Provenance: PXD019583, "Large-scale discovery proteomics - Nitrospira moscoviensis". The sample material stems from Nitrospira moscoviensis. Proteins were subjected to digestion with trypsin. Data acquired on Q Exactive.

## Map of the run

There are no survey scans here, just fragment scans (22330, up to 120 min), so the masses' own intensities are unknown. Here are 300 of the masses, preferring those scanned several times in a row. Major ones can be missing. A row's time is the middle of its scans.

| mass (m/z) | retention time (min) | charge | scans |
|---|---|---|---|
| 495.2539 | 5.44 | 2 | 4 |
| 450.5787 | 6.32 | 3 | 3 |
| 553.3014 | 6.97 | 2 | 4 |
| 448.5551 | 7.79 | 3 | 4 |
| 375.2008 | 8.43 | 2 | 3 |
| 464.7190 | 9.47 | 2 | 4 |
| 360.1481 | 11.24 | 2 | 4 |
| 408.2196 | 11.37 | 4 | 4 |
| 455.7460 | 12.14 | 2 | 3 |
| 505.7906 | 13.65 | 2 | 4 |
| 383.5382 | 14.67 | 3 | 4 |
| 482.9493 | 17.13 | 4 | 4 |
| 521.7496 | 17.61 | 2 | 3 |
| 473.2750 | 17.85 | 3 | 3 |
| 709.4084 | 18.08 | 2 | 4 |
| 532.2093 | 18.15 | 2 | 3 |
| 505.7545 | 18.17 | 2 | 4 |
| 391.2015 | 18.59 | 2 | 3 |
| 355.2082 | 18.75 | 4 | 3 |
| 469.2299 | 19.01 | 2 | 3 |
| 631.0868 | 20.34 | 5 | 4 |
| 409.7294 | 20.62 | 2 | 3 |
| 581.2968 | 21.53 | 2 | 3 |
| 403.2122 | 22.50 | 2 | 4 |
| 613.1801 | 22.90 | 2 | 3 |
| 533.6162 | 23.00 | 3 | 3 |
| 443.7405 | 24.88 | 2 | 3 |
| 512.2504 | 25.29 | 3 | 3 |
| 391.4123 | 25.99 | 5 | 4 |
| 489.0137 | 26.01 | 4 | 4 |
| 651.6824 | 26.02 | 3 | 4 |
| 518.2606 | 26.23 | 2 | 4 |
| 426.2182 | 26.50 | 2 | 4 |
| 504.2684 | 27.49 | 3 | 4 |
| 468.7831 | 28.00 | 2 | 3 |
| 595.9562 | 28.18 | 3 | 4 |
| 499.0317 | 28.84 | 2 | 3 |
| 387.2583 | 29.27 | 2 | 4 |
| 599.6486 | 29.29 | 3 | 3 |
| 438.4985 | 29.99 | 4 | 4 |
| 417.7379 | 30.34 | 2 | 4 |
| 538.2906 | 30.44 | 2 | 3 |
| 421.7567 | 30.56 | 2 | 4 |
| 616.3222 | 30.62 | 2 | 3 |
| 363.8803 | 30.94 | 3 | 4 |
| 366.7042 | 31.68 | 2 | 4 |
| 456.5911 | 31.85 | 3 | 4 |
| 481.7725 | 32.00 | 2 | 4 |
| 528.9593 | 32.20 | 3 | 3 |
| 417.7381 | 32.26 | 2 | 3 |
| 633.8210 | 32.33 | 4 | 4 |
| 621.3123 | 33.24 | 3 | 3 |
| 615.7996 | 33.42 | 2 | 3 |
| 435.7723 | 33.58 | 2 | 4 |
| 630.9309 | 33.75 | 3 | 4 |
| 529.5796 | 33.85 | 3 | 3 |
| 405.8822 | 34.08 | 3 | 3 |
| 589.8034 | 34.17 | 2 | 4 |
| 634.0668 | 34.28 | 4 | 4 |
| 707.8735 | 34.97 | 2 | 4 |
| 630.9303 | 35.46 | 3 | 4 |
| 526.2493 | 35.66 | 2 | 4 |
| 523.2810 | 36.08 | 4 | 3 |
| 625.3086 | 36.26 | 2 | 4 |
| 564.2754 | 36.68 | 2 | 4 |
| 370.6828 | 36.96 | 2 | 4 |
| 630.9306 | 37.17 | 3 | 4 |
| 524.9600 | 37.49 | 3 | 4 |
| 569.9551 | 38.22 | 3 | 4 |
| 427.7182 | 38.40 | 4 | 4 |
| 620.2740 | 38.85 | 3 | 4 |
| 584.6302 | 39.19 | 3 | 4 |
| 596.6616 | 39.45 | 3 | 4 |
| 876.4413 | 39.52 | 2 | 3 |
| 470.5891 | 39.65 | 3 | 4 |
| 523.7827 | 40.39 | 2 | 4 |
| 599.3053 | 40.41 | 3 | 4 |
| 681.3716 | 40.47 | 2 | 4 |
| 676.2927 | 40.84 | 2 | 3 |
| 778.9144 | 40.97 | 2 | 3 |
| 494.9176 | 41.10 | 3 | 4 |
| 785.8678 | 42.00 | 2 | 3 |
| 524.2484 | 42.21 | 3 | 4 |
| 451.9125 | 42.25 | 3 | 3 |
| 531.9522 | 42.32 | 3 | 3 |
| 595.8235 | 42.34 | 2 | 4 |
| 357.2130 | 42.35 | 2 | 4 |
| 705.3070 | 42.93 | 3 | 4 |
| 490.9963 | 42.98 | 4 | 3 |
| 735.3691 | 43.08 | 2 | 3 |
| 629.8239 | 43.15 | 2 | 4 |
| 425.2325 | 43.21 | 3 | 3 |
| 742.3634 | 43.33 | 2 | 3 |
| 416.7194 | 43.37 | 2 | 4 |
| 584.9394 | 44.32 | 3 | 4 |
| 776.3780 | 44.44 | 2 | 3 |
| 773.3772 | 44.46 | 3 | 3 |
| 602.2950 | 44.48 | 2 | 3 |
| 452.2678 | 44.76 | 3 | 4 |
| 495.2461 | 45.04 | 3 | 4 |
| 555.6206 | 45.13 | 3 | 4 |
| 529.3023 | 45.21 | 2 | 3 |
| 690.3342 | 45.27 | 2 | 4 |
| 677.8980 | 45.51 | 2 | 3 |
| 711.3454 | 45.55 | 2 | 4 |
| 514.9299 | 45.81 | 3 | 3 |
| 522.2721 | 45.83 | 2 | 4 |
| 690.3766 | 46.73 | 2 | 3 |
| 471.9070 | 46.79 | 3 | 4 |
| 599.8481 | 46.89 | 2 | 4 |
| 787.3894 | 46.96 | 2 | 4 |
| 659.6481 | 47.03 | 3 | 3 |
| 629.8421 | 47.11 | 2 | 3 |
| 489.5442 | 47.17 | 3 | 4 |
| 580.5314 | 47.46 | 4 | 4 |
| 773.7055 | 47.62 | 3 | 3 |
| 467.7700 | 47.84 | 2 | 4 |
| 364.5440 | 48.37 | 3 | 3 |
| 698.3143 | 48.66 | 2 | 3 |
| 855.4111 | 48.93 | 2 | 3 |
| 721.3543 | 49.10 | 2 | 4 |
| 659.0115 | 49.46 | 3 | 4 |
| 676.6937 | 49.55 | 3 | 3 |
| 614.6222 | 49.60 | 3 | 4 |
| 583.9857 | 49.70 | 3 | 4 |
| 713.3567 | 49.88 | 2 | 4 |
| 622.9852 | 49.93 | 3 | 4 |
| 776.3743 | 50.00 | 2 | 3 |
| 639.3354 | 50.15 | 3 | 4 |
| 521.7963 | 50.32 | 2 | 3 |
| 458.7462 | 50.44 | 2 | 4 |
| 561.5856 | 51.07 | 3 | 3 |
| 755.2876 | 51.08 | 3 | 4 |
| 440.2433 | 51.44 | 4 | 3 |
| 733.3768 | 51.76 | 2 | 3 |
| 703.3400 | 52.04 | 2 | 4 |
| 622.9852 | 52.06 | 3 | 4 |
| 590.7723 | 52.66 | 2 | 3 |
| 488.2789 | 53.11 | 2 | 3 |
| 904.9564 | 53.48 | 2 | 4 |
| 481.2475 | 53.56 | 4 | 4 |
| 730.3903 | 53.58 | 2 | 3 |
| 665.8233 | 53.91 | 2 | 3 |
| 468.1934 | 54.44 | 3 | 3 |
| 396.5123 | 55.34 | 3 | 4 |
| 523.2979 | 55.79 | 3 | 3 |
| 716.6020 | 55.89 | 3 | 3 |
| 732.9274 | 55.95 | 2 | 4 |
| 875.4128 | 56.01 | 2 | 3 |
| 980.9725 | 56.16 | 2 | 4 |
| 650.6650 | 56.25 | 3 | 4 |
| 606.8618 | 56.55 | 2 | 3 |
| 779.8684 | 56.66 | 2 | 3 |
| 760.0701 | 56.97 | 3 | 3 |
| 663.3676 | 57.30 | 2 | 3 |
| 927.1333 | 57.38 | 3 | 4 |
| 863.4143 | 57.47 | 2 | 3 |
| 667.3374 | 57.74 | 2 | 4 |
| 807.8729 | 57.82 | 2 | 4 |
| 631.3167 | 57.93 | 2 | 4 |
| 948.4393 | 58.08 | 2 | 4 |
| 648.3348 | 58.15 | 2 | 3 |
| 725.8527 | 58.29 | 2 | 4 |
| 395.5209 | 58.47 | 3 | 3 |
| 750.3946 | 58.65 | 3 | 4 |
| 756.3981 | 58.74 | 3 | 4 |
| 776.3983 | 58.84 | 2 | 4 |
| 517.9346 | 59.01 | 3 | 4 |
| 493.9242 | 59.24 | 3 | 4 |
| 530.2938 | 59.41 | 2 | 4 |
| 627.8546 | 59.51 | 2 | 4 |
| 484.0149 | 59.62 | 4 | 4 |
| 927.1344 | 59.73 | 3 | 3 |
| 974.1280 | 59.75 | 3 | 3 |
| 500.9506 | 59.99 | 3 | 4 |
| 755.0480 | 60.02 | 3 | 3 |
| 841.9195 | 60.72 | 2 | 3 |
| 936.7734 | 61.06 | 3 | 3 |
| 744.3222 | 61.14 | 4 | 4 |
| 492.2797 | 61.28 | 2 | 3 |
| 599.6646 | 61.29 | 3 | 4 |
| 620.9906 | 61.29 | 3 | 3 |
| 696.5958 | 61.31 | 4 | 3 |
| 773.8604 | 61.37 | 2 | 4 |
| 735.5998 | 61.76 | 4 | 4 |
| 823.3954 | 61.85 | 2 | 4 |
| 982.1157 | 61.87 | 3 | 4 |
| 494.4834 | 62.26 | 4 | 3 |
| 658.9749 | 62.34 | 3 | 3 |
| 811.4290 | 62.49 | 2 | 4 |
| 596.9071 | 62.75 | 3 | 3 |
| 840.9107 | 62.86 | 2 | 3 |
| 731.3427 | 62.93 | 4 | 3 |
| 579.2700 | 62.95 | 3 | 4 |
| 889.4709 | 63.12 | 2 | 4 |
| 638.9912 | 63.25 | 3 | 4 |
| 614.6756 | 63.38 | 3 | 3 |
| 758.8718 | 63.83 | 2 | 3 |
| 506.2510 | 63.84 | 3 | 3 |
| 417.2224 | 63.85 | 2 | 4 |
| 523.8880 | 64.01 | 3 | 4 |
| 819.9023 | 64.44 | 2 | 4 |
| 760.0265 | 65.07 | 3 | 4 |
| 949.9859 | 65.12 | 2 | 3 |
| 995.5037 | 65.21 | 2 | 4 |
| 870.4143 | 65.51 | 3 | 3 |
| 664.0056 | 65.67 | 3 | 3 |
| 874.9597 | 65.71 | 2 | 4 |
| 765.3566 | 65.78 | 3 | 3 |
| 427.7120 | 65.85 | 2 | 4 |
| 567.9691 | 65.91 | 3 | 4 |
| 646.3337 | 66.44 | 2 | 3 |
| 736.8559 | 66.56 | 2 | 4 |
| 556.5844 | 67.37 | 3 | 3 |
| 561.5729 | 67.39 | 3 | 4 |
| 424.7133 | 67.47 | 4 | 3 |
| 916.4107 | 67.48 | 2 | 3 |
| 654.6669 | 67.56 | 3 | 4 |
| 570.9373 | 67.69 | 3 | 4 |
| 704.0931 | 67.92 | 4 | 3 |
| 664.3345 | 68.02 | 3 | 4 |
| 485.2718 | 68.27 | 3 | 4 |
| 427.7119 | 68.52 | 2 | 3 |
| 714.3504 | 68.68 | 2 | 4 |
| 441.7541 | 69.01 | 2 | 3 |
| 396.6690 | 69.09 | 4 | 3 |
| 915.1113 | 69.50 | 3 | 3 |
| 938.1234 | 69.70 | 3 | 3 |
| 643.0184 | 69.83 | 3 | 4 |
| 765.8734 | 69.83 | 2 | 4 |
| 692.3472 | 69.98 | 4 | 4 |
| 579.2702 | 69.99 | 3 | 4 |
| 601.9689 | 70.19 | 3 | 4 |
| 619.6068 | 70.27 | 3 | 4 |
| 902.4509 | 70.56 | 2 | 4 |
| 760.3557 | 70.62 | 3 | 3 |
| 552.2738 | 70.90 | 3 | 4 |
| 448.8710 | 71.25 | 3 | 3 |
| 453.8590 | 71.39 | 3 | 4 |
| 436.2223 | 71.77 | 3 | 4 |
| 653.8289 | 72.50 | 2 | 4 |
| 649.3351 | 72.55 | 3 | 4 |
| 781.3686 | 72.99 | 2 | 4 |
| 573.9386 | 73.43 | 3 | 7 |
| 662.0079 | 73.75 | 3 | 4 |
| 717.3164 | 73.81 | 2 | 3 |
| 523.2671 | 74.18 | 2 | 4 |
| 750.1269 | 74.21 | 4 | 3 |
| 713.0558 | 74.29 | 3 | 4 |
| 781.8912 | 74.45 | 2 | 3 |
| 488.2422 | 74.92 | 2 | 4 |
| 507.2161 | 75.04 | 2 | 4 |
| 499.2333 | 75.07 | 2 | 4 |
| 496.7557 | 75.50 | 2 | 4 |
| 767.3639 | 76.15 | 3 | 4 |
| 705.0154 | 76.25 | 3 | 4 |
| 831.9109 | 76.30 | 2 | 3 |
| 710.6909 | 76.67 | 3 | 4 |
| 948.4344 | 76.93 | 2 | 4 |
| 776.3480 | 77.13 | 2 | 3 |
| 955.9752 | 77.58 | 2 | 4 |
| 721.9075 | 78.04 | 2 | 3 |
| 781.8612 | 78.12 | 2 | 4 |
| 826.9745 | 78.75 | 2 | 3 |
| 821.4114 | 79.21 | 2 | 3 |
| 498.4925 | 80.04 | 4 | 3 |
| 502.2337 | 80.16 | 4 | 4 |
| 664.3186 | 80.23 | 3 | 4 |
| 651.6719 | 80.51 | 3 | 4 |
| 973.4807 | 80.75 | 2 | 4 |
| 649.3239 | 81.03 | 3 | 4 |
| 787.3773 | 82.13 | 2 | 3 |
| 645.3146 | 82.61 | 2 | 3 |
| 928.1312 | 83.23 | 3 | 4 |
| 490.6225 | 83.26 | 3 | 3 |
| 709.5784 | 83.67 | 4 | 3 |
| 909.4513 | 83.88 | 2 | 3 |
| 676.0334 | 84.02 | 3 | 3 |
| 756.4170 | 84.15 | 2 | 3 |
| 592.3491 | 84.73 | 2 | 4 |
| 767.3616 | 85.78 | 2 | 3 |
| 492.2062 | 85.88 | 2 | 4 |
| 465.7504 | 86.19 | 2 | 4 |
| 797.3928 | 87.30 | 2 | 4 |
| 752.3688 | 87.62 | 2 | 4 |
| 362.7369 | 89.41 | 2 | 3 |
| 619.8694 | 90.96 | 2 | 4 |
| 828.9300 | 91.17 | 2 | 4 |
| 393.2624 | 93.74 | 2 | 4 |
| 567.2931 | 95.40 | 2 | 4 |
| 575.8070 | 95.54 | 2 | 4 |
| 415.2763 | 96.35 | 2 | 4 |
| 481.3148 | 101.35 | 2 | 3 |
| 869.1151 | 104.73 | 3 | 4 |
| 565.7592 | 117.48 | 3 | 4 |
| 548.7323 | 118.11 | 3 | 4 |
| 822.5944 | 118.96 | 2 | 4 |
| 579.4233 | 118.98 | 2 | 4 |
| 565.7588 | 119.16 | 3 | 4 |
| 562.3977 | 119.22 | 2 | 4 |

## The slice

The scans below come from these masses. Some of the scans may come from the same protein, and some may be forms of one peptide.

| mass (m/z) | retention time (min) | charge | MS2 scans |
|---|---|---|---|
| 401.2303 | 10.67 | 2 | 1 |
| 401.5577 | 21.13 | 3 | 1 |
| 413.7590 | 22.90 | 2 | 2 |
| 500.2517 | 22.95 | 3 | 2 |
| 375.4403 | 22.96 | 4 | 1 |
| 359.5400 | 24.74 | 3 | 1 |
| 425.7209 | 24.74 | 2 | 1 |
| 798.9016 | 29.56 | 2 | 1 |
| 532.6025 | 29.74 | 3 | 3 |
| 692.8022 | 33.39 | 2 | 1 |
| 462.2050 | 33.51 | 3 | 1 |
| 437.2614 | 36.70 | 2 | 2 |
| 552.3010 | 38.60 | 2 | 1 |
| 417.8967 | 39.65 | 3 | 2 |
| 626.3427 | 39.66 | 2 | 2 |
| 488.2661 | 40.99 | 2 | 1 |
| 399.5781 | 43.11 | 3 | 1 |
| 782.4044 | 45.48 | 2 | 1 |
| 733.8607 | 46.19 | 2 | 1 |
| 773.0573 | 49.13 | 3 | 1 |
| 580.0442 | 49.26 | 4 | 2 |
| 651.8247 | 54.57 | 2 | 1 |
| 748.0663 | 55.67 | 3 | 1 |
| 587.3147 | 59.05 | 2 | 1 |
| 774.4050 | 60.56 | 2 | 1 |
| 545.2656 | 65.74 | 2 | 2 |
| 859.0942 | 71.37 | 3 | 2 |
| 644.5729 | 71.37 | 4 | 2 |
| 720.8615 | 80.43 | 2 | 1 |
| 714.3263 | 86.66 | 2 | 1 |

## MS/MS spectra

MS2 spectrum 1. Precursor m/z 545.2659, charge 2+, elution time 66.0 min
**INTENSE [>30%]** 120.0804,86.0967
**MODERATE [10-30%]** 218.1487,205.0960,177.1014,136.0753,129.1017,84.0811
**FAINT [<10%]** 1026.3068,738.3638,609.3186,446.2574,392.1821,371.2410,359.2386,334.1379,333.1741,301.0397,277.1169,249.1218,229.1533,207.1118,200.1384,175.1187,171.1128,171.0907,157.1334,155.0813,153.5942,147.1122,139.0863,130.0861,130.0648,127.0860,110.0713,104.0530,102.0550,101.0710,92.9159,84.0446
Peaks accounted for:
147.1122 y1
218.1487 y2
333.1741 y3
446.2574 y4
609.3186 y5
738.3638 y6
205.0960 b2
129.1017 y1-H2O
130.0861 y1-NH3
200.1384 y2-H2O
177.1014 a2
249.1218 internal-FE-CO
277.1169 internal-FE
334.1379 internal-GFE
392.1821 internal-YLD
84.0446 imm. E-H2O
84.0811 imm. K-NH3
86.0967 imm. L/I
102.0550 imm. E
120.0804 imm. F
136.0753 imm. Y
Leading candidate: FGFEYLDAK (confident)
Source protein: Putative NADH-quinone oxidoreductase, subunit G (NITMOv2_0163, A0A0K2G6N0)

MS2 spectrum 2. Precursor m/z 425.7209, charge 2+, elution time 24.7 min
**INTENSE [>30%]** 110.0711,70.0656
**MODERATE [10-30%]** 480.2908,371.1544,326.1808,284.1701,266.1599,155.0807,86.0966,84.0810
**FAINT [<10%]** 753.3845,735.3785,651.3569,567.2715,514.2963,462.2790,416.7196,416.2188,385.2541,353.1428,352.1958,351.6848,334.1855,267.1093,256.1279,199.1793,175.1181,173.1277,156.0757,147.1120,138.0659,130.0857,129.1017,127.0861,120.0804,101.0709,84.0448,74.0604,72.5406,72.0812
Peaks accounted for:
147.1120 y1
284.1701 y2
480.2908 y4
753.3845 y7
155.0807 b2
256.1279 b3
371.1544 b4
567.2715 b6
129.1017 y1-H2O
130.0857 y1-NH3
266.1599 y2-H2O
462.2790 y4-H2O
735.3785 y7-H2O
353.1428 b4-H2O
127.0861 a2
416.7196 parent-H2O²⁺
334.1855 internal-PVH
70.0656 imm. P
72.0812 imm. V
74.0604 imm. T
84.0810 imm. K-NH3
110.0711 imm. H
Leading candidate: PGTDPVHK (confident)
Source protein: ATP-dependent zinc metalloprotease FtsH (ftsH, A0A0K2GB75)

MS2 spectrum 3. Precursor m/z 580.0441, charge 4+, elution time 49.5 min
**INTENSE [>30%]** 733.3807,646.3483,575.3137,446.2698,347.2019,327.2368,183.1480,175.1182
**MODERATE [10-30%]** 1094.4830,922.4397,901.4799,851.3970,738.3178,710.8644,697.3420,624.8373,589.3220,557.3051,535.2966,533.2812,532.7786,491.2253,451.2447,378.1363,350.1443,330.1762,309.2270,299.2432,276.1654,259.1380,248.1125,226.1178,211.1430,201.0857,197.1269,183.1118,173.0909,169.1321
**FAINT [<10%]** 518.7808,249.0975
Peaks accounted for:
175.1182 y1
276.1654 y2
347.2019 y3
446.2698 y4
575.3137 y5
646.3483 y6
733.3807 y7
327.2368 b3
901.4799 b8
451.2447 b8²⁺
532.7786 b9²⁺
589.3220 b10²⁺
624.8373 b11²⁺
710.8644 b13²⁺
259.1380 y2-NH3
330.1762 y3-NH3
557.3051 y5-H2O
211.1430 b2-NH3
309.2270 b3-H2O
299.2432 a3
169.1321 internal-VP-CO
173.0909 internal-AT
197.1269 internal-VP
201.0857 internal-AE
226.1178 internal-PQ
350.1443 internal-PDH
738.3178 internal-PQPDHY
533.2812 b9²⁺ M+1
Leading candidate: KVVPQPDHYLAN[Deamidated]GYSAEVATR via the M+1 peak (probable)
Source protein: Putative NADH-quinone oxidoreductase, subunit G (NITMOv2_0163, A0A0K2G6N0)

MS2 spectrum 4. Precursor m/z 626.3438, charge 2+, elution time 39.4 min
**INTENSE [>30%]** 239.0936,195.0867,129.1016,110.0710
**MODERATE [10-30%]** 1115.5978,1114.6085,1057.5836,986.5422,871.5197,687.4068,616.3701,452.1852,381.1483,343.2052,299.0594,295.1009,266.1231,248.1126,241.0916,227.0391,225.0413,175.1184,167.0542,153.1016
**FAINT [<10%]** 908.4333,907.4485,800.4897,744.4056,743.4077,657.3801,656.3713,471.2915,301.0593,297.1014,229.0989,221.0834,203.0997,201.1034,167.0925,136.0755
Peaks accounted for:
175.1184 y1
616.3701 y6
687.4068 y7
800.4897 y8
871.5197 y9
986.5422 y10
1057.5836 y11
1114.6085 y12
195.0867 b2
266.1231 b3
381.1483 b4
452.1852 b5
248.1126 b3-H2O
167.0925 a2
110.0710 imm. H
Leading candidate: HGADAIAGVITAR (confident)
Source protein: Putative NADH-quinone oxidoreductase, subunit G (NITMOv2_0163, A0A0K2G6N0)

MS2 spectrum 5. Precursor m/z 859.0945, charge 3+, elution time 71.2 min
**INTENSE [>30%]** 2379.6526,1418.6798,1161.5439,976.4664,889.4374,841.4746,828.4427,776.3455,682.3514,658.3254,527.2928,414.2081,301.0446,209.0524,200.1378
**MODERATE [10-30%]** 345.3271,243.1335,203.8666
Peaks accounted for:
776.3455 y6
889.4374 y7
976.4664 y8
1161.5439 y10
1418.6798 y13
414.2081 b3
527.2928 b4
658.3254 b5
243.1335 internal-EI
Leading candidate: RQEIMKEIEGSLGQSLTEDQQR (probable)
Source protein: DnaK suppressor protein (Modular protein) (dksA, A0A0K2G9N8)

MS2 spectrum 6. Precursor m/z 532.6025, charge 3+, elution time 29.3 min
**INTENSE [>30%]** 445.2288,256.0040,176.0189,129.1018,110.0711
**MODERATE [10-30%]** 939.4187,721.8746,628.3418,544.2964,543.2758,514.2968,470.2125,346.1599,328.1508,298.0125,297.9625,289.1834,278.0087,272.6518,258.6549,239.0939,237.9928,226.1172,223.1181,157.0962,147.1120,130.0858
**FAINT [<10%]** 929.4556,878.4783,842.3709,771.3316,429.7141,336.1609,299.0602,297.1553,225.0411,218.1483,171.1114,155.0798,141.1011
Peaks accounted for:
147.1120 y1
771.3316 y6
842.3709 y7
939.4187 y8
470.2125 y8²⁺
346.1599 b3
445.2288 b4
223.1181 b4²⁺
544.2964 b5
272.6518 b5²⁺
129.1018 y1-H2O
130.0858 y1-NH3
328.1508 b3-H2O
110.0711 imm. H
Leading candidate: HAHVVLPAC[Carbamidomethyl]TYAEK (confident)
Source protein: Putative NADH-quinone oxidoreductase, subunit G (NITMOv2_0163, A0A0K2G6N0)

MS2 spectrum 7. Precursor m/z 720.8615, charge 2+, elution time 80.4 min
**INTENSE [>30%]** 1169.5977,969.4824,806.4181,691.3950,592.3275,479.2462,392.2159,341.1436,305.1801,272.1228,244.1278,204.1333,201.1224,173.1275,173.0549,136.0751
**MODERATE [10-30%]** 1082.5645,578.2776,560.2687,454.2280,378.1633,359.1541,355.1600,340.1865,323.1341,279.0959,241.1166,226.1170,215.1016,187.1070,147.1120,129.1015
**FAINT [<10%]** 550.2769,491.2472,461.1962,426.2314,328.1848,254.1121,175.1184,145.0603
Peaks accounted for:
147.1120 y1
204.1333 y2
305.1801 y3
392.2159 y4
479.2462 y5
592.3275 y6
691.3950 y7
806.4181 y8
969.4824 y9
1082.5645 y10
1169.5977 y11
173.0549 b2
272.1228 b3
359.1541 b4
129.1015 y1-H2O
187.1070 y2-NH3
254.1121 b3-H2O
341.1436 b4-H2O
454.2280 b5-H2O
145.0603 a2
244.1278 a3
173.1275 internal-SL-CO
201.1224 internal-SL
215.1016 internal-DV
279.0959 internal-YD
328.1848 internal-DVI
378.1633 internal-YDV
491.2472 internal-LYDV
136.0751 imm. Y
Leading candidate: DGVSLYDVISSTGK (confident)
Source protein: Putative NADH-quinone oxidoreductase, subunit G (NITMOv2_0163, A0A0K2G6N0)

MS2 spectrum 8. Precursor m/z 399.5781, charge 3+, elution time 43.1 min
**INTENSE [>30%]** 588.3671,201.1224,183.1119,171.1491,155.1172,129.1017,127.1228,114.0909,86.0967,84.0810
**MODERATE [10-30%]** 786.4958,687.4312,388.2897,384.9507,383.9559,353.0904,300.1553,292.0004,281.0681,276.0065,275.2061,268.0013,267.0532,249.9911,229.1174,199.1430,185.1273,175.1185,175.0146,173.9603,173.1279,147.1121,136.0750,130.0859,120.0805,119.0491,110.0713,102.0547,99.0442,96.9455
Peaks accounted for: none
Leading candidate: none found

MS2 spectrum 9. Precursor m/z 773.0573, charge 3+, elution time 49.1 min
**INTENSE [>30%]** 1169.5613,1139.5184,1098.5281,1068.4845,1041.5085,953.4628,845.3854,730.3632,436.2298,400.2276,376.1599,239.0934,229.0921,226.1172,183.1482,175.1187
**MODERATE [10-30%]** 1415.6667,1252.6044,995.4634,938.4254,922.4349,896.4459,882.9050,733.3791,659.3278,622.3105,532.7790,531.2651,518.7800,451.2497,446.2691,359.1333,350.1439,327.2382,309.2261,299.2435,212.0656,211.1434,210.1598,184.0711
Peaks accounted for:
175.1187 y1
446.2691 y4
733.3791 y7
896.4459 y8
953.4628 y9
1068.4845 y10
1139.5184 y11
1252.6044 y12
1415.6667 y13
882.9050 y16²⁺
995.4634 y18²⁺
327.2382 b3
451.2497 b8²⁺
532.7790 b9²⁺
938.4254 y17-NH3²⁺
210.1598 b2-H2O
211.1434 b2-NH3
309.2261 b3-H2O
299.2435 a3
350.1439 internal-PDH
Leading candidate: KVVPQPDHYLAN[Deamidated]GYSAEVATR via the M+1 peak (probable)
Source protein: Putative NADH-quinone oxidoreductase, subunit G (NITMOv2_0163, A0A0K2G6N0)

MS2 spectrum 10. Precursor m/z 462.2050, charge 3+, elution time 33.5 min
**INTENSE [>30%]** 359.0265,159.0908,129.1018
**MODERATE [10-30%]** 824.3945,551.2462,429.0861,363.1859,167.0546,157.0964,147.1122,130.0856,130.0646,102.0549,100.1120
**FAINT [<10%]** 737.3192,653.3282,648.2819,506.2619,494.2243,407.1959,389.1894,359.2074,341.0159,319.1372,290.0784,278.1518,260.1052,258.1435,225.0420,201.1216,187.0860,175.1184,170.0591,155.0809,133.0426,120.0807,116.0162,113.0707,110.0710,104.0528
Peaks accounted for:
147.1122 y1
363.1859 y3
494.2243 y4
551.2462 y5
737.3192 y6
359.2074 b3
648.2819 b5
129.1018 y1-H2O
130.0856 y1-NH3
258.1435 y2-H2O
102.0549 imm. E
104.0528 imm. M
133.0426 imm. C(cam)
159.0908 imm. W
Leading candidate: KMVC[Carbamidomethyl]EWGMSEK (confident)
Source protein: ATP-dependent zinc metalloprotease FtsH (ftsH, A0A0K2GB75)

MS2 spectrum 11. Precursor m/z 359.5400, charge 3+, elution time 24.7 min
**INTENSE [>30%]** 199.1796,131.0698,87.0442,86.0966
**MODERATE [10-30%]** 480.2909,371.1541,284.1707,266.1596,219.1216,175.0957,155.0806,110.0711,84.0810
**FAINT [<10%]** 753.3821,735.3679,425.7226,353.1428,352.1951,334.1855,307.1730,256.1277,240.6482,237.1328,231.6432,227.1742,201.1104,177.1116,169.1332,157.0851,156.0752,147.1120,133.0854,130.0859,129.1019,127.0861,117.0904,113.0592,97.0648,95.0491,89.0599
Against scan 2, this peptide measures about 226.17 Da heavier. The peaks in common include scan 2's y1, y2, y4 and y7.
Peaks accounted for:
147.1120 y1
284.1707 y2
480.2909 y4
240.6482 y4²⁺
753.3821 y7
425.7226 y8²⁺
227.1742 b2
129.1019 y1-H2O
130.0859 y1-NH3
266.1596 y2-H2O
735.3679 y7-H2O
199.1796 a2
127.0861 internal-PG-CO
155.0806 internal-PG
237.1328 internal-VH
256.1277 internal-PGT
334.1855 internal-PVH
371.1541 internal-PGTD
84.0810 imm. K-NH3
86.0966 imm. L/I
110.0711 imm. H
Leading candidate: LLPGTDPVHK (confident)
Source protein: ATP-dependent zinc metalloprotease FtsH (ftsH, A0A0K2GB75)

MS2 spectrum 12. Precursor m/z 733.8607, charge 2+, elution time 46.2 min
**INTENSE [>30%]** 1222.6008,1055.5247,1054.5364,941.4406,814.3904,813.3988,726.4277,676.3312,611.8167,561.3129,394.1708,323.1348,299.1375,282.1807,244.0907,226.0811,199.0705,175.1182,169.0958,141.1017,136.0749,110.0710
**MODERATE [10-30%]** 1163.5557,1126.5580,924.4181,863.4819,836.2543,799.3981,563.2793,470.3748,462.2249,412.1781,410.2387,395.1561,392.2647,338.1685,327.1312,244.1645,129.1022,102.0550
Peaks accounted for:
175.1182 y1
561.3129 y4
676.3312 y5
813.3988 y6
941.4406 y7
1054.5364 y8
563.2793 y9²⁺
1222.6008 y10
611.8167 y10²⁺
244.0907 b2
412.1781 b4
924.4181 y7-NH3
462.2249 y7-H2O²⁺
226.0811 b2-H2O
323.1348 b3-H2O
394.1708 b4-H2O
395.1561 b4-NH3
102.0550 a1
141.1017 internal-PA-CO
169.0958 internal-PA
282.1807 internal-PAL
410.2387 internal-PALQ
110.0710 imm. H
Leading candidate: ENPALQHDWSLR via the M+1 peak (confident)
Source protein: Alpha-1,4-glucan:maltose-1-phosphate maltosyltransferase (glgE, A0A0K2GI06)

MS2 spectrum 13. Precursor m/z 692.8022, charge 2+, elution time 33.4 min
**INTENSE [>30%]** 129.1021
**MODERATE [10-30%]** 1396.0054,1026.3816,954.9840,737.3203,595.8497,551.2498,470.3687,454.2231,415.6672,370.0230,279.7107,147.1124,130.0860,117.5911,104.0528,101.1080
Same neutral mass as scan 10, at another charge and at about the same time. Recurring here: scan 10's y1, y5 and y6.
Peaks accounted for:
147.1124 y1
551.2498 y5
737.3203 y6
1026.3816 y8
129.1021 y1-H2O
130.0860 y1-NH3
101.1080 a1
104.0528 imm. M
Leading candidate: KMVC[Carbamidomethyl]EWGMSEK (probable)
Source protein: ATP-dependent zinc metalloprotease FtsH (ftsH, A0A0K2GB75)

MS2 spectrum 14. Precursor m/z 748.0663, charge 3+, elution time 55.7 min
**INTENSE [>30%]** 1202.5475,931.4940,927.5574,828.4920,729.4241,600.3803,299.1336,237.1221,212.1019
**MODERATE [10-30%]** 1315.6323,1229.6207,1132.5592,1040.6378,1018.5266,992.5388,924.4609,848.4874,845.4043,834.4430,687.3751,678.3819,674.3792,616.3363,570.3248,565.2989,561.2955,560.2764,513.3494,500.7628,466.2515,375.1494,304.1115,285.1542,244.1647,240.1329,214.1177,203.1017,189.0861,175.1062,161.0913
Peaks accounted for:
244.1647 y2
513.3494 y4
600.3803 y5
729.4241 y6
828.4920 y7
927.5574 y8
1040.6378 y9
189.0861 b2
304.1115 b3
375.1494 b4
1202.5475 b12
1315.6323 b13
161.0913 a2
175.1062 internal-TT-CO
203.1017 internal-TT
Leading candidate: STDAEEKPTTAAIVVESLRPK (confident)
Source protein: DnaK suppressor protein (Modular protein) (dksA, A0A0K2G9N8)

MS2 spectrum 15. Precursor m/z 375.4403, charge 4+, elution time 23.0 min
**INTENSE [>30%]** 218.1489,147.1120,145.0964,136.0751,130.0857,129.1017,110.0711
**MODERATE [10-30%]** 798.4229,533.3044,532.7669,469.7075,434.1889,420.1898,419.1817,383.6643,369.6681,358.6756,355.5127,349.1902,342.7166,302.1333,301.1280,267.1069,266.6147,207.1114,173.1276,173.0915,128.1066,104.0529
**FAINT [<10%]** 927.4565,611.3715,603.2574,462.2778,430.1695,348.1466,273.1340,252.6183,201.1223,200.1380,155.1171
Peaks accounted for:
147.1120 y1
218.1489 y2
349.1902 y3
462.2778 y4
533.3044 y5
798.4229 y8
927.4565 y9
532.7669 y10²⁺
355.5127 y10³⁺
201.1223 b2
129.1017 y1-H2O
130.0857 y1-NH3
200.1380 y2-H2O
173.1276 a2
145.0964 internal-TA-CO
173.0915 internal-TA
267.1069 internal-HE
273.1340 internal-YH-CO
301.1280 internal-YH
430.1695 internal-YHE
104.0529 imm. M
110.0711 imm. H
136.0751 imm. Y
Leading candidate: VTAYHEAGHALMAK (confident)
Source protein: ATP-dependent zinc metalloprotease FtsH (ftsH, A0A0K2GB75)

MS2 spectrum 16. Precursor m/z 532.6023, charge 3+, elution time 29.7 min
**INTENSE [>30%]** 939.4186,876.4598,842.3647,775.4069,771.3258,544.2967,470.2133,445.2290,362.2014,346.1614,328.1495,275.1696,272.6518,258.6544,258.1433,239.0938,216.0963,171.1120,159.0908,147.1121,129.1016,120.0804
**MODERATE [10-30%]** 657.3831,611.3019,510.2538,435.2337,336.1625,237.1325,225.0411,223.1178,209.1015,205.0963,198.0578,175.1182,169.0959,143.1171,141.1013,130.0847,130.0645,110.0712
The same precursor as scan 6 and at about the same time. The peaks in common include that scan's b4²⁺, b5, b5²⁺, y1, y6, y7, y8 and y8²⁺.
Peaks accounted for:
147.1121 y1
510.2538 y4
611.3019 y5
771.3258 y6
842.3647 y7
939.4186 y8
470.2133 y8²⁺
209.1015 b2
346.1614 b3
445.2290 b4
223.1178 b4²⁺
544.2967 b5
272.6518 b5²⁺
657.3831 b6
129.1016 y1-H2O
130.0847 y1-NH3
258.1433 y2-H2O
328.1495 b3-H2O
141.1013 internal-PA-CO
169.0959 internal-PA
237.1325 internal-HV
110.0712 imm. H
Leading candidate: HAHVVLPAC[Carbamidomethyl]TYAEK (confident)
Source protein: Putative NADH-quinone oxidoreductase, subunit G (NITMOv2_0163, A0A0K2G6N0)

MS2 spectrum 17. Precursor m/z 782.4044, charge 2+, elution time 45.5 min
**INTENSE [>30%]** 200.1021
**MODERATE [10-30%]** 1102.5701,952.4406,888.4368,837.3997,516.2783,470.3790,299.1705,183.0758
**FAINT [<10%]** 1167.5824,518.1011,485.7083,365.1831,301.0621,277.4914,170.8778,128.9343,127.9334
Peaks accounted for:
365.1831 y3
952.4406 y9
200.1021 b2
299.1705 b3
516.2783 y5-CH4SO
888.4368 y9-CH4SO
1102.5701 y11-CH4SO
183.0758 b2-NH3
Leading candidate: AQVVTLDSAVTNM[Oxidation]AK (probable)
Source protein: Putative NADH-quinone oxidoreductase, subunit G (NITMOv2_0163, A0A0K2G6N0)

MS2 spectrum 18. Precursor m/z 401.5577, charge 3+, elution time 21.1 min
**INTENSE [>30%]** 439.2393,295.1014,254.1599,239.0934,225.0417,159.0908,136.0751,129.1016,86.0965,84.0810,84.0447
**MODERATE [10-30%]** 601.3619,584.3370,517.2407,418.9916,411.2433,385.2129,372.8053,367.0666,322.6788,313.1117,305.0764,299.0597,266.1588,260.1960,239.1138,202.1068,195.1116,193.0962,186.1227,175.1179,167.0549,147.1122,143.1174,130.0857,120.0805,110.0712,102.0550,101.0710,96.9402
Peaks accounted for:
147.1122 y1
260.1960 y2
601.3619 y5
254.1599 b2
439.2393 b4
129.1016 y1-H2O
130.0857 y1-NH3
584.3370 y5-NH3
411.2433 a4
84.0447 imm. Q-NH3
84.0810 imm. K-NH3
86.0965 imm. L/I
101.0710 imm. Q
136.0751 imm. Y
Leading candidate: RPQGYQNVLK (confident)
Source protein: Putative NADH-quinone oxidoreductase, subunit G (NITMOv2_0163, A0A0K2G6N0)

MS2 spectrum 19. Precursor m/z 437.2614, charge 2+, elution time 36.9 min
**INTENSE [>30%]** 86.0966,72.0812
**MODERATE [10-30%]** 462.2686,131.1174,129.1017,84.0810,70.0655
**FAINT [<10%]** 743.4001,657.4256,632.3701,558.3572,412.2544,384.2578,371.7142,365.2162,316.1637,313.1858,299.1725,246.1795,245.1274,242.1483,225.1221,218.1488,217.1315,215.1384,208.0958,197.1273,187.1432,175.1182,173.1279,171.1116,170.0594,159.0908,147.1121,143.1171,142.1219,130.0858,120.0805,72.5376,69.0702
Peaks accounted for:
147.1121 y1
218.1488 y2
365.2162 y3
462.2686 y4
632.3701 y6
242.1483 b2
313.1858 b3
412.2544 b4
129.1017 y1-H2O
130.0858 y1-NH3
743.4001 y7-NH3
225.1221 b2-NH3
384.2578 a4
143.1171 internal-AV-CO
171.1116 internal-AV
197.1273 internal-VP
217.1315 internal-PF-CO
245.1274 internal-PF
299.1725 internal-QAV
316.1637 internal-PFA
70.0655 imm. P
72.0812 imm. V
84.0810 imm. K-NH3
86.0966 imm. L/I
120.0805 imm. F
Leading candidate: LQAVPFAK (confident)
Source protein: DnaK suppressor protein (Modular protein) (dksA, A0A0K2G9N8)

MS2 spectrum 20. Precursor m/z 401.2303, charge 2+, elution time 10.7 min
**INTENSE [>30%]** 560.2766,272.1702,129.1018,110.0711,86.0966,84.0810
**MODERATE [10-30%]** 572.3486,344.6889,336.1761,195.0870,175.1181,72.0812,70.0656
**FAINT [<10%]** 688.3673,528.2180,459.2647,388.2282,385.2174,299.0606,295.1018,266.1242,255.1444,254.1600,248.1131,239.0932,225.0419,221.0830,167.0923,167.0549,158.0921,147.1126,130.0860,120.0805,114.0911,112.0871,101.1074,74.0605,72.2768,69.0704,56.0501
Peaks accounted for:
175.1181 y1
560.2766 y5
158.0921 y1-NH3
101.1074 a1
84.0810 imm. K-NH3
86.0966 imm. L/I
112.0871 imm. R-NH3
Leading candidate: KLEAGQR (unlikely)
Source protein: Alpha-1,4-glucan:maltose-1-phosphate maltosyltransferase (glgE, A0A0K2GI06), if the peptide is right

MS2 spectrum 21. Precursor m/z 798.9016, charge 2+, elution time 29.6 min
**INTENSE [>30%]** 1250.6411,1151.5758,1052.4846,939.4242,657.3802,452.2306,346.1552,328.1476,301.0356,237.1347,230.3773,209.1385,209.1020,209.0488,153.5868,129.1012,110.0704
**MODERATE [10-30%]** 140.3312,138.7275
Peaks accounted for:
939.4242 y8
1151.5758 y10
1250.6411 y11
209.1020 b2
657.3802 b6
129.1012 y1-H2O
328.1476 b3-H2O
209.1385 internal-HV-CO
237.1347 internal-HV
110.0704 imm. H
Leading candidate: HAHVVLPAC[Carbamidomethyl]TYAEK via the M+1 peak (probable)
Source protein: Putative NADH-quinone oxidoreductase, subunit G (NITMOv2_0163, A0A0K2G6N0)

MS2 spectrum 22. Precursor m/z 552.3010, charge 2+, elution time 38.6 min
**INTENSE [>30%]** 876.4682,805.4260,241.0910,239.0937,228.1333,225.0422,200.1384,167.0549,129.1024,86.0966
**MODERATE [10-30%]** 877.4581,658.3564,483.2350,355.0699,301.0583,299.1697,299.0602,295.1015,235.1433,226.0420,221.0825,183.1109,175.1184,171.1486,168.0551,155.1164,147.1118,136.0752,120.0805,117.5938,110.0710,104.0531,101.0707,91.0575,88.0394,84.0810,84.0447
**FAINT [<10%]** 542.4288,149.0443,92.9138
Peaks accounted for:
175.1184 y1
658.3564 y5
805.4260 y6
876.4682 y7
228.1333 b2
299.1697 b3
200.1384 a2
84.0447 imm. Q-NH3
86.0966 imm. L/I
101.0707 imm. Q
120.0805 imm. F
Leading candidate: NLAFQQNIR (confident)
Source protein: DUF5615 domain-containing protein (NITMOv2_1416, A0A0K2GA65)

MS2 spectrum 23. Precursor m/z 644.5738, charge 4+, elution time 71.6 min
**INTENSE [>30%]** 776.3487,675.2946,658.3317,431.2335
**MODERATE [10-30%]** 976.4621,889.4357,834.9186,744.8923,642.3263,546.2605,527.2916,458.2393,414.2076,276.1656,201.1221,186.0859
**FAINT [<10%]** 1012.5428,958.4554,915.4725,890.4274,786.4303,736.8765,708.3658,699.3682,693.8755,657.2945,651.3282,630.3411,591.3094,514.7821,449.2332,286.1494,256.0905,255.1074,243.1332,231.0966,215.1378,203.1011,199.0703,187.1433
Same neutral mass as scan 5, in a different charge state and at about the same time. The peaks in common include scan 5's b3, b4, b5, y6, y7 and y8.
Peaks accounted for:
431.2335 y3
546.2605 y4
675.2946 y5
776.3487 y6
889.4357 y7
976.4621 y8
414.2076 b3
527.2916 b4
658.3317 b5
786.4303 b6
915.4725 b7
458.2393 b7²⁺
514.7821 b8²⁺
651.3282 b11²⁺
286.1494 y2-NH3
657.2945 y5-H2O
958.4554 y8-H2O
449.2332 b7-H2O²⁺
642.3263 b11-H2O²⁺
834.9186 b15-H2O²⁺
630.3411 a5
186.0859 internal-GQ
187.1433 internal-LT-CO
201.1221 internal-SL
203.1011 internal-TE-CO
215.1378 internal-LT
231.0966 internal-TE
243.1332 internal-EI
Leading candidate: RQEIMKEIEGSLGQSLTEDQQR (confident)
Source protein: DnaK suppressor protein (Modular protein) (dksA, A0A0K2G9N8)

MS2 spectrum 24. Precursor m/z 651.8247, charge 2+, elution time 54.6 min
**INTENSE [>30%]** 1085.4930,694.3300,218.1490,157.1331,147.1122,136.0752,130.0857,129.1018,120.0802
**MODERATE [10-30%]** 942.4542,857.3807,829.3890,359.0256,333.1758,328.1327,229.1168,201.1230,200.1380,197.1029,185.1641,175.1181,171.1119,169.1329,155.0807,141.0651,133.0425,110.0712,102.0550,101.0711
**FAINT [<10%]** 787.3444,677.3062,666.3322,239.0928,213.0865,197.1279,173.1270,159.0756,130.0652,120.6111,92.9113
Compared with scan 1, the neutral mass is about 213.12 Da heavier. The peaks in common include scan 1's y1, y2 and y3.
Peaks accounted for:
147.1122 y1
218.1490 y2
333.1758 y3
942.4542 y8
694.3300 b6
1085.4930 b9
129.1018 y1-H2O
130.0857 y1-NH3
200.1380 y2-H2O
201.1230 y2-NH3
197.1029 b2-NH3
677.3062 b6-NH3
666.3322 a6
229.1168 internal-LD
102.0550 imm. E
120.0802 imm. F
136.0752 imm. Y
Leading candidate: GRFGFEYLDAK (confident)
Source protein: Putative NADH-quinone oxidoreductase, subunit G (NITMOv2_0163, A0A0K2G6N0)

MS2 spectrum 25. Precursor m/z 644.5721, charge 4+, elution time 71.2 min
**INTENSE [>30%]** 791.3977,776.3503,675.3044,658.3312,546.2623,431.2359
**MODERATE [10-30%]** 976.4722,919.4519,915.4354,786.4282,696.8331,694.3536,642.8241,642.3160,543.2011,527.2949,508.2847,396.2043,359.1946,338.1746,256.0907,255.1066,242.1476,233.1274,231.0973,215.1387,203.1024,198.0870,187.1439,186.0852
The same neutral mass as scan 5, in a different charge state and at about the same time. Recurring here: scan 5's b4, b5, y6 and y8.
Peaks accounted for:
431.2359 y3
546.2623 y4
675.3044 y5
776.3503 y6
976.4722 y8
527.2949 b4
658.3312 b5
786.4282 b6
642.3160 b11-H2O²⁺
791.3977 b14-H2O²⁺
186.0852 internal-GQ
187.1439 internal-LT-CO
203.1024 internal-TE-CO
215.1387 internal-LT
231.0973 internal-TE
Leading candidate: RQEIMKEIEGSLGQSLTEDQQR (probable)
Source protein: DnaK suppressor protein (Modular protein) (dksA, A0A0K2G9N8)

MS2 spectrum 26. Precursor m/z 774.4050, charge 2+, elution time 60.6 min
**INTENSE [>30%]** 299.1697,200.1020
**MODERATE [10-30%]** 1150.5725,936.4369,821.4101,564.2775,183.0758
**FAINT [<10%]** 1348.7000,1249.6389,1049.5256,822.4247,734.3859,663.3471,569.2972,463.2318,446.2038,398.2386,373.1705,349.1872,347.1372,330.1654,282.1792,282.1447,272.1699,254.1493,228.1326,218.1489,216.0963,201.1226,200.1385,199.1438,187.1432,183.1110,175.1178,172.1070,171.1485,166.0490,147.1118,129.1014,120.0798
Against scan 17, the neutral mass is about 16.00 Da lighter. Recurring here: scan 17's b2 and b3. Moved by the same mass: scan 17's y3 to 349.1872, y9 to 936.4369.
Peaks accounted for:
147.1118 y1
218.1489 y2
349.1872 y3
463.2318 y4
564.2775 y5
663.3471 y6
734.3859 y7
821.4101 y8
936.4369 y9
1049.5256 y10
1150.5725 y11
1249.6389 y12
1348.7000 y13
200.1020 b2
299.1697 b3
398.2386 b4
129.1014 y1-H2O
200.1385 y2-H2O
201.1226 y2-NH3
446.2038 y4-NH3
183.0758 b2-NH3
282.1447 b3-NH3
172.1070 a2
171.1485 internal-VV-CO
199.1438 internal-VV
216.0963 internal-TN
228.1326 internal-QV
330.1654 internal-TLD
347.1372 internal-TNM
373.1705 internal-DSAV
Leading candidate: AQVVTLDSAVTNMAK (confident)
Source protein: Putative NADH-quinone oxidoreductase, subunit G (NITMOv2_0163, A0A0K2G6N0)

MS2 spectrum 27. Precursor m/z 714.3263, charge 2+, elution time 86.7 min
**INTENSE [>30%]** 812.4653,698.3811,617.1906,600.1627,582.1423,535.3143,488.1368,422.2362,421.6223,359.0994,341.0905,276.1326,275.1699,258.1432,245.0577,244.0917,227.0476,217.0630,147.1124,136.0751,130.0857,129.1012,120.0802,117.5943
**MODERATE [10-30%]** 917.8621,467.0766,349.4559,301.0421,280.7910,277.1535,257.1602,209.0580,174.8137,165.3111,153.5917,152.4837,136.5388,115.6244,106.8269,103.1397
Peaks accounted for:
147.1124 y1
275.1699 y2
422.2362 y3
535.3143 y4
698.3811 y5
245.0577 b2
359.0994 b3
488.1368 b4
617.1906 b5
129.1012 y1-H2O
130.0857 y1-NH3
257.1602 y2-H2O
258.1432 y2-NH3
227.0476 b2-H2O
341.0905 b3-H2O
600.1627 b5-NH3
217.0630 a2
244.0917 internal-NE
276.1326 internal-FQ
277.1535 internal-LY
120.0802 imm. F
136.0751 imm. Y
Leading candidate: C[Pyro-carbamidomethyl]TNEELYLFQK (likely)
Source protein: Putative NADH-quinone oxidoreductase, subunit G (NITMOv2_0163, A0A0K2G6N0), if the peptide is right

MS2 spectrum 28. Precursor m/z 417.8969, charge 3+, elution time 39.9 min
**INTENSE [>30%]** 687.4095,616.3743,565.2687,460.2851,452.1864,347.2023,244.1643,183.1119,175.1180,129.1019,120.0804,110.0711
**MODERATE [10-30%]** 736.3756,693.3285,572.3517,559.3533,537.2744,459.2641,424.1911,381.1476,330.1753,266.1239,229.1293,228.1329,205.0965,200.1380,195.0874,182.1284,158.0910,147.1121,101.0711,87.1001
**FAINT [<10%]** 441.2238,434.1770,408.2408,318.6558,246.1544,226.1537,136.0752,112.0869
Same neutral mass as scan 4, at another charge and at about the same time. The peaks in common include that scan's b2, b3, b4, b5, y1, y6 and y7.
Peaks accounted for:
175.1180 y1
246.1544 y2
347.2023 y3
460.2851 y4
559.3533 y5
616.3743 y6
687.4095 y7
195.0874 b2
266.1239 b3
381.1476 b4
452.1864 b5
565.2687 b6
318.6558 b7²⁺
693.3285 b8
158.0910 y1-NH3
229.1293 y2-NH3
330.1753 y3-NH3
434.1770 b5-H2O
424.1911 a5
537.2744 a6
228.1329 internal-AGV
110.0711 imm. H
112.0869 imm. R-NH3
Leading candidate: HGADAIAGVITAR (confident)
Source protein: Putative NADH-quinone oxidoreductase, subunit G (NITMOv2_0163, A0A0K2G6N0)

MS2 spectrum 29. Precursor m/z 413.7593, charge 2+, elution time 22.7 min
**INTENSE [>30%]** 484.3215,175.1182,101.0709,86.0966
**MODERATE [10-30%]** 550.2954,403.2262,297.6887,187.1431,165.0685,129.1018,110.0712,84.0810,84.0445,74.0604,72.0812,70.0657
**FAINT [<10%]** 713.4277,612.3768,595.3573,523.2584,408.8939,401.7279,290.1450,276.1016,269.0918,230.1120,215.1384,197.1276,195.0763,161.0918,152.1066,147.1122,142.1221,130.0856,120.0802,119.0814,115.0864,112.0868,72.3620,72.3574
Peaks accounted for:
175.1182 y1
484.3215 y4
612.3768 y5
713.4277 y6
215.1384 b2
595.3573 y5-NH3
197.1276 b2-H2O
187.1431 a2
230.1120 internal-TQ
70.0657 imm. P
72.0812 imm. V
74.0604 imm. T
84.0445 imm. Q-NH3
86.0966 imm. L/I
101.0709 imm. Q
112.0868 imm. R-NH3
Leading candidate: LTQPLVR (confident)
Source protein: Putative NADH-quinone oxidoreductase, subunit G (NITMOv2_0163, A0A0K2G6N0)

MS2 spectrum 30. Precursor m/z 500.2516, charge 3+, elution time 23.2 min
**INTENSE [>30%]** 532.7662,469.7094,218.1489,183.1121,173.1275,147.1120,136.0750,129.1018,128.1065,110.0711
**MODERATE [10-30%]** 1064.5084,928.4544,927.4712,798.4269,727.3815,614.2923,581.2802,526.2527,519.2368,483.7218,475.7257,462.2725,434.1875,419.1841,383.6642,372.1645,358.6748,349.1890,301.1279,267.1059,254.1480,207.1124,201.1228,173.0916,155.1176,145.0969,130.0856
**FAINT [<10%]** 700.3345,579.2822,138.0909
The same neutral mass as scan 15, at another charge and at about the same time. Recurring here: that scan's b2, y1, y2, y3, y4, y8, y9 and y10²⁺.
Peaks accounted for:
147.1120 y1
218.1489 y2
349.1890 y3
462.2725 y4
727.3815 y7
798.4269 y8
927.4712 y9
532.7662 y10²⁺
614.2923 y11²⁺
700.3345 y13²⁺
201.1228 b2
483.7218 b9²⁺
519.2368 b10²⁺
129.1018 y1-H2O
130.0856 y1-NH3
183.1121 b2-H2O
254.1480 b3-H2O
173.1275 a2
145.0969 internal-TA-CO
173.0916 internal-TA
267.1059 internal-HE
301.1279 internal-YH
372.1645 internal-AYH
110.0711 imm. H
136.0750 imm. Y
Leading candidate: VTAYHEAGHALMAK (confident)
Source protein: ATP-dependent zinc metalloprotease FtsH (ftsH, A0A0K2GB75)

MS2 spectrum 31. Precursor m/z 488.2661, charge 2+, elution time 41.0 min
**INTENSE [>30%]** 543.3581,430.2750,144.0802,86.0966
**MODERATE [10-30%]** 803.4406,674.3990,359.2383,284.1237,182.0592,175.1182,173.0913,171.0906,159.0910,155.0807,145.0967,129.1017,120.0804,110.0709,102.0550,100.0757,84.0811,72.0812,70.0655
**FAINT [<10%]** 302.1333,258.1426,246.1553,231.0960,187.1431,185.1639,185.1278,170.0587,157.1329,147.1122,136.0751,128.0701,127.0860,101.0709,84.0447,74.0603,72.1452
Peaks accounted for:
175.1182 y1
246.1553 y2
359.2383 y3
430.2750 y4
543.3581 y5
674.3990 y6
803.4406 y7
173.0913 b2
302.1333 b3
155.0807 b2-H2O
284.1237 b3-H2O
145.0967 a2
157.1329 internal-LA-CO
185.1278 internal-LA
231.0960 internal-TE
74.0603 imm. T
84.0447 imm. E-H2O
86.0966 imm. L/I
102.0550 imm. E
Leading candidate: ATEMLALAR (confident)
Source protein: Sigma-54 dependent transcriptional regulator (atoC, A0A0K2GEN3)

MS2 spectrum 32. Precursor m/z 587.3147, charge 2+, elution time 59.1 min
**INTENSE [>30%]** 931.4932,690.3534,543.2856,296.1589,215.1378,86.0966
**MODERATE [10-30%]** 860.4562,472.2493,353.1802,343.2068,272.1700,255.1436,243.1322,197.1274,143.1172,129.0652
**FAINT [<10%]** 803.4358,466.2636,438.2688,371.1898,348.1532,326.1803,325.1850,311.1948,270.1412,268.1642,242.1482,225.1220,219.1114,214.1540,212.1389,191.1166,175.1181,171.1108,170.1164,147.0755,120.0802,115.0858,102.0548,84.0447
Peaks accounted for:
175.1181 y1
272.1700 y2
343.2068 y3
472.2493 y4
543.2856 y5
690.3534 y6
803.4358 y7
860.4562 y8
931.4932 y9
243.1322 b2
371.1898 b4
255.1436 y2-NH3
326.1803 y3-NH3
225.1220 b2-H2O
296.1589 b3-H2O
353.1802 b4-H2O
466.2636 b5-H2O
102.0548 a1
215.1378 a2
129.0652 internal-AG
143.1172 internal-GI-CO
171.1108 internal-GI
191.1166 internal-FA-CO
219.1114 internal-FA
242.1482 internal-IAG
348.1532 internal-FAE
84.0447 imm. E-H2O
86.0966 imm. L/I
120.0802 imm. F
Leading candidate: EIAGIFAEAPR (confident)
Source protein: Putative NADH-quinone oxidoreductase, subunit G (NITMOv2_0163, A0A0K2G6N0)

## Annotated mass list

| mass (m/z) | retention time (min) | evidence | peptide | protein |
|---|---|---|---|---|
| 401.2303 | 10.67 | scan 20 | KLEAGQR (only a guess) | glgE, if the peptide is right |
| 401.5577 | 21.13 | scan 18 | RPQGYQNVLK | Putative NADH-quinone oxidoreductase, subunit G (A0A0K2G6N0) |
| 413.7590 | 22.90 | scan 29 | LTQPLVR | Putative NADH-quinone oxidoreductase, subunit G (A0A0K2G6N0) |
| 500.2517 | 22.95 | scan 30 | VTAYHEAGHALMAK | ftsH |
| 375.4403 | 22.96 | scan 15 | VTAYHEAGHALMAK | ftsH |
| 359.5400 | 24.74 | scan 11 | LLPGTDPVHK | ftsH |
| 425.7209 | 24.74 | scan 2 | PGTDPVHK | ftsH |
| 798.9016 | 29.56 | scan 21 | HAHVVLPAC[Carbamidomethyl]TYAEK via the M+1 peak | Putative NADH-quinone oxidoreductase, subunit G (A0A0K2G6N0) |
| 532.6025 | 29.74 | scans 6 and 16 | HAHVVLPAC[Carbamidomethyl]TYAEK | Putative NADH-quinone oxidoreductase, subunit G (A0A0K2G6N0) |
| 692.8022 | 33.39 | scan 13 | KMVC[Carbamidomethyl]EWGMSEK | ftsH |
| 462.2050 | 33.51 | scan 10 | KMVC[Carbamidomethyl]EWGMSEK | ftsH |
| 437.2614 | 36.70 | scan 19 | LQAVPFAK | dksA |
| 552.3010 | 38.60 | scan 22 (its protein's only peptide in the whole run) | NLAFQQNIR | DUF5615 domain-containing protein (A0A0K2GA65) (rests on one peptide) |
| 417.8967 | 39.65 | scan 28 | HGADAIAGVITAR | Putative NADH-quinone oxidoreductase, subunit G (A0A0K2G6N0) |
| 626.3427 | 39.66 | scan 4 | HGADAIAGVITAR | Putative NADH-quinone oxidoreductase, subunit G (A0A0K2G6N0) |
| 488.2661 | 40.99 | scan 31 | ATEMLALAR | atoC |
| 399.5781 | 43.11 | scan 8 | no label | - |
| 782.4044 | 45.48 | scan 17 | AQVVTLDSAVTNM[Oxidation]AK | Putative NADH-quinone oxidoreductase, subunit G (A0A0K2G6N0) |
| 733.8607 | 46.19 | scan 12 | ENPALQHDWSLR via the M+1 peak | glgE |
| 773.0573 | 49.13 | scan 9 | KVVPQPDHYLAN[Deamidated]GYSAEVATR via the M+1 peak | Putative NADH-quinone oxidoreductase, subunit G (A0A0K2G6N0) |
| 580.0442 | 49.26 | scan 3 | KVVPQPDHYLAN[Deamidated]GYSAEVATR via the M+1 peak | Putative NADH-quinone oxidoreductase, subunit G (A0A0K2G6N0) |
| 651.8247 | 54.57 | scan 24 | GRFGFEYLDAK | Putative NADH-quinone oxidoreductase, subunit G (A0A0K2G6N0) |
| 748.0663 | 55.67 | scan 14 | STDAEEKPTTAAIVVESLRPK | dksA |
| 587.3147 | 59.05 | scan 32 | EIAGIFAEAPR | Putative NADH-quinone oxidoreductase, subunit G (A0A0K2G6N0) |
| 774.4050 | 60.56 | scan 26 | AQVVTLDSAVTNMAK | Putative NADH-quinone oxidoreductase, subunit G (A0A0K2G6N0) |
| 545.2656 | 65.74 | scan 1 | FGFEYLDAK | Putative NADH-quinone oxidoreductase, subunit G (A0A0K2G6N0) |
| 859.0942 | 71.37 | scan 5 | RQEIMKEIEGSLGQSLTEDQQR | dksA |
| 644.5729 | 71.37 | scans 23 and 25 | RQEIMKEIEGSLGQSLTEDQQR | dksA |
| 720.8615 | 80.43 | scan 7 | DGVSLYDVISSTGK | Putative NADH-quinone oxidoreductase, subunit G (A0A0K2G6N0) |
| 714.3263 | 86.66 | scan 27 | C[Pyro-carbamidomethyl]TNEELYLFQK (uncertain) | Putative NADH-quinone oxidoreductase, subunit G (A0A0K2G6N0), if the peptide is right |

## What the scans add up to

- Scans 1, 3, 4, 6, 7, 9, 16, 17, 18, 21, 24, 26, 28, 29 and 32: 10 peptides of Putative NADH-quinone oxidoreductase, subunit G (NITMOv2_0163, A0A0K2G6N0). These scans cover residues 29-42, 283-293, 296-302, 330-342, 428-442, 512-522, 534-543, 670-683 and 752-772 of its 901 residues. Scan 27 may belong here too.
- Scans 2, 10, 11, 13, 15 and 30: 4 peptides of ATP-dependent zinc metalloprotease FtsH (ftsH, A0A0K2GB75). These scans cover residues 412-435 and 502-512 of its 603 residues.
- Scans 5, 14, 19, 23 and 25: 3 peptides of DnaK suppressor protein (Modular protein) (dksA, A0A0K2G9N8). These scans cover residues 27-47, 71-92 and 154-161 of its 183 residues.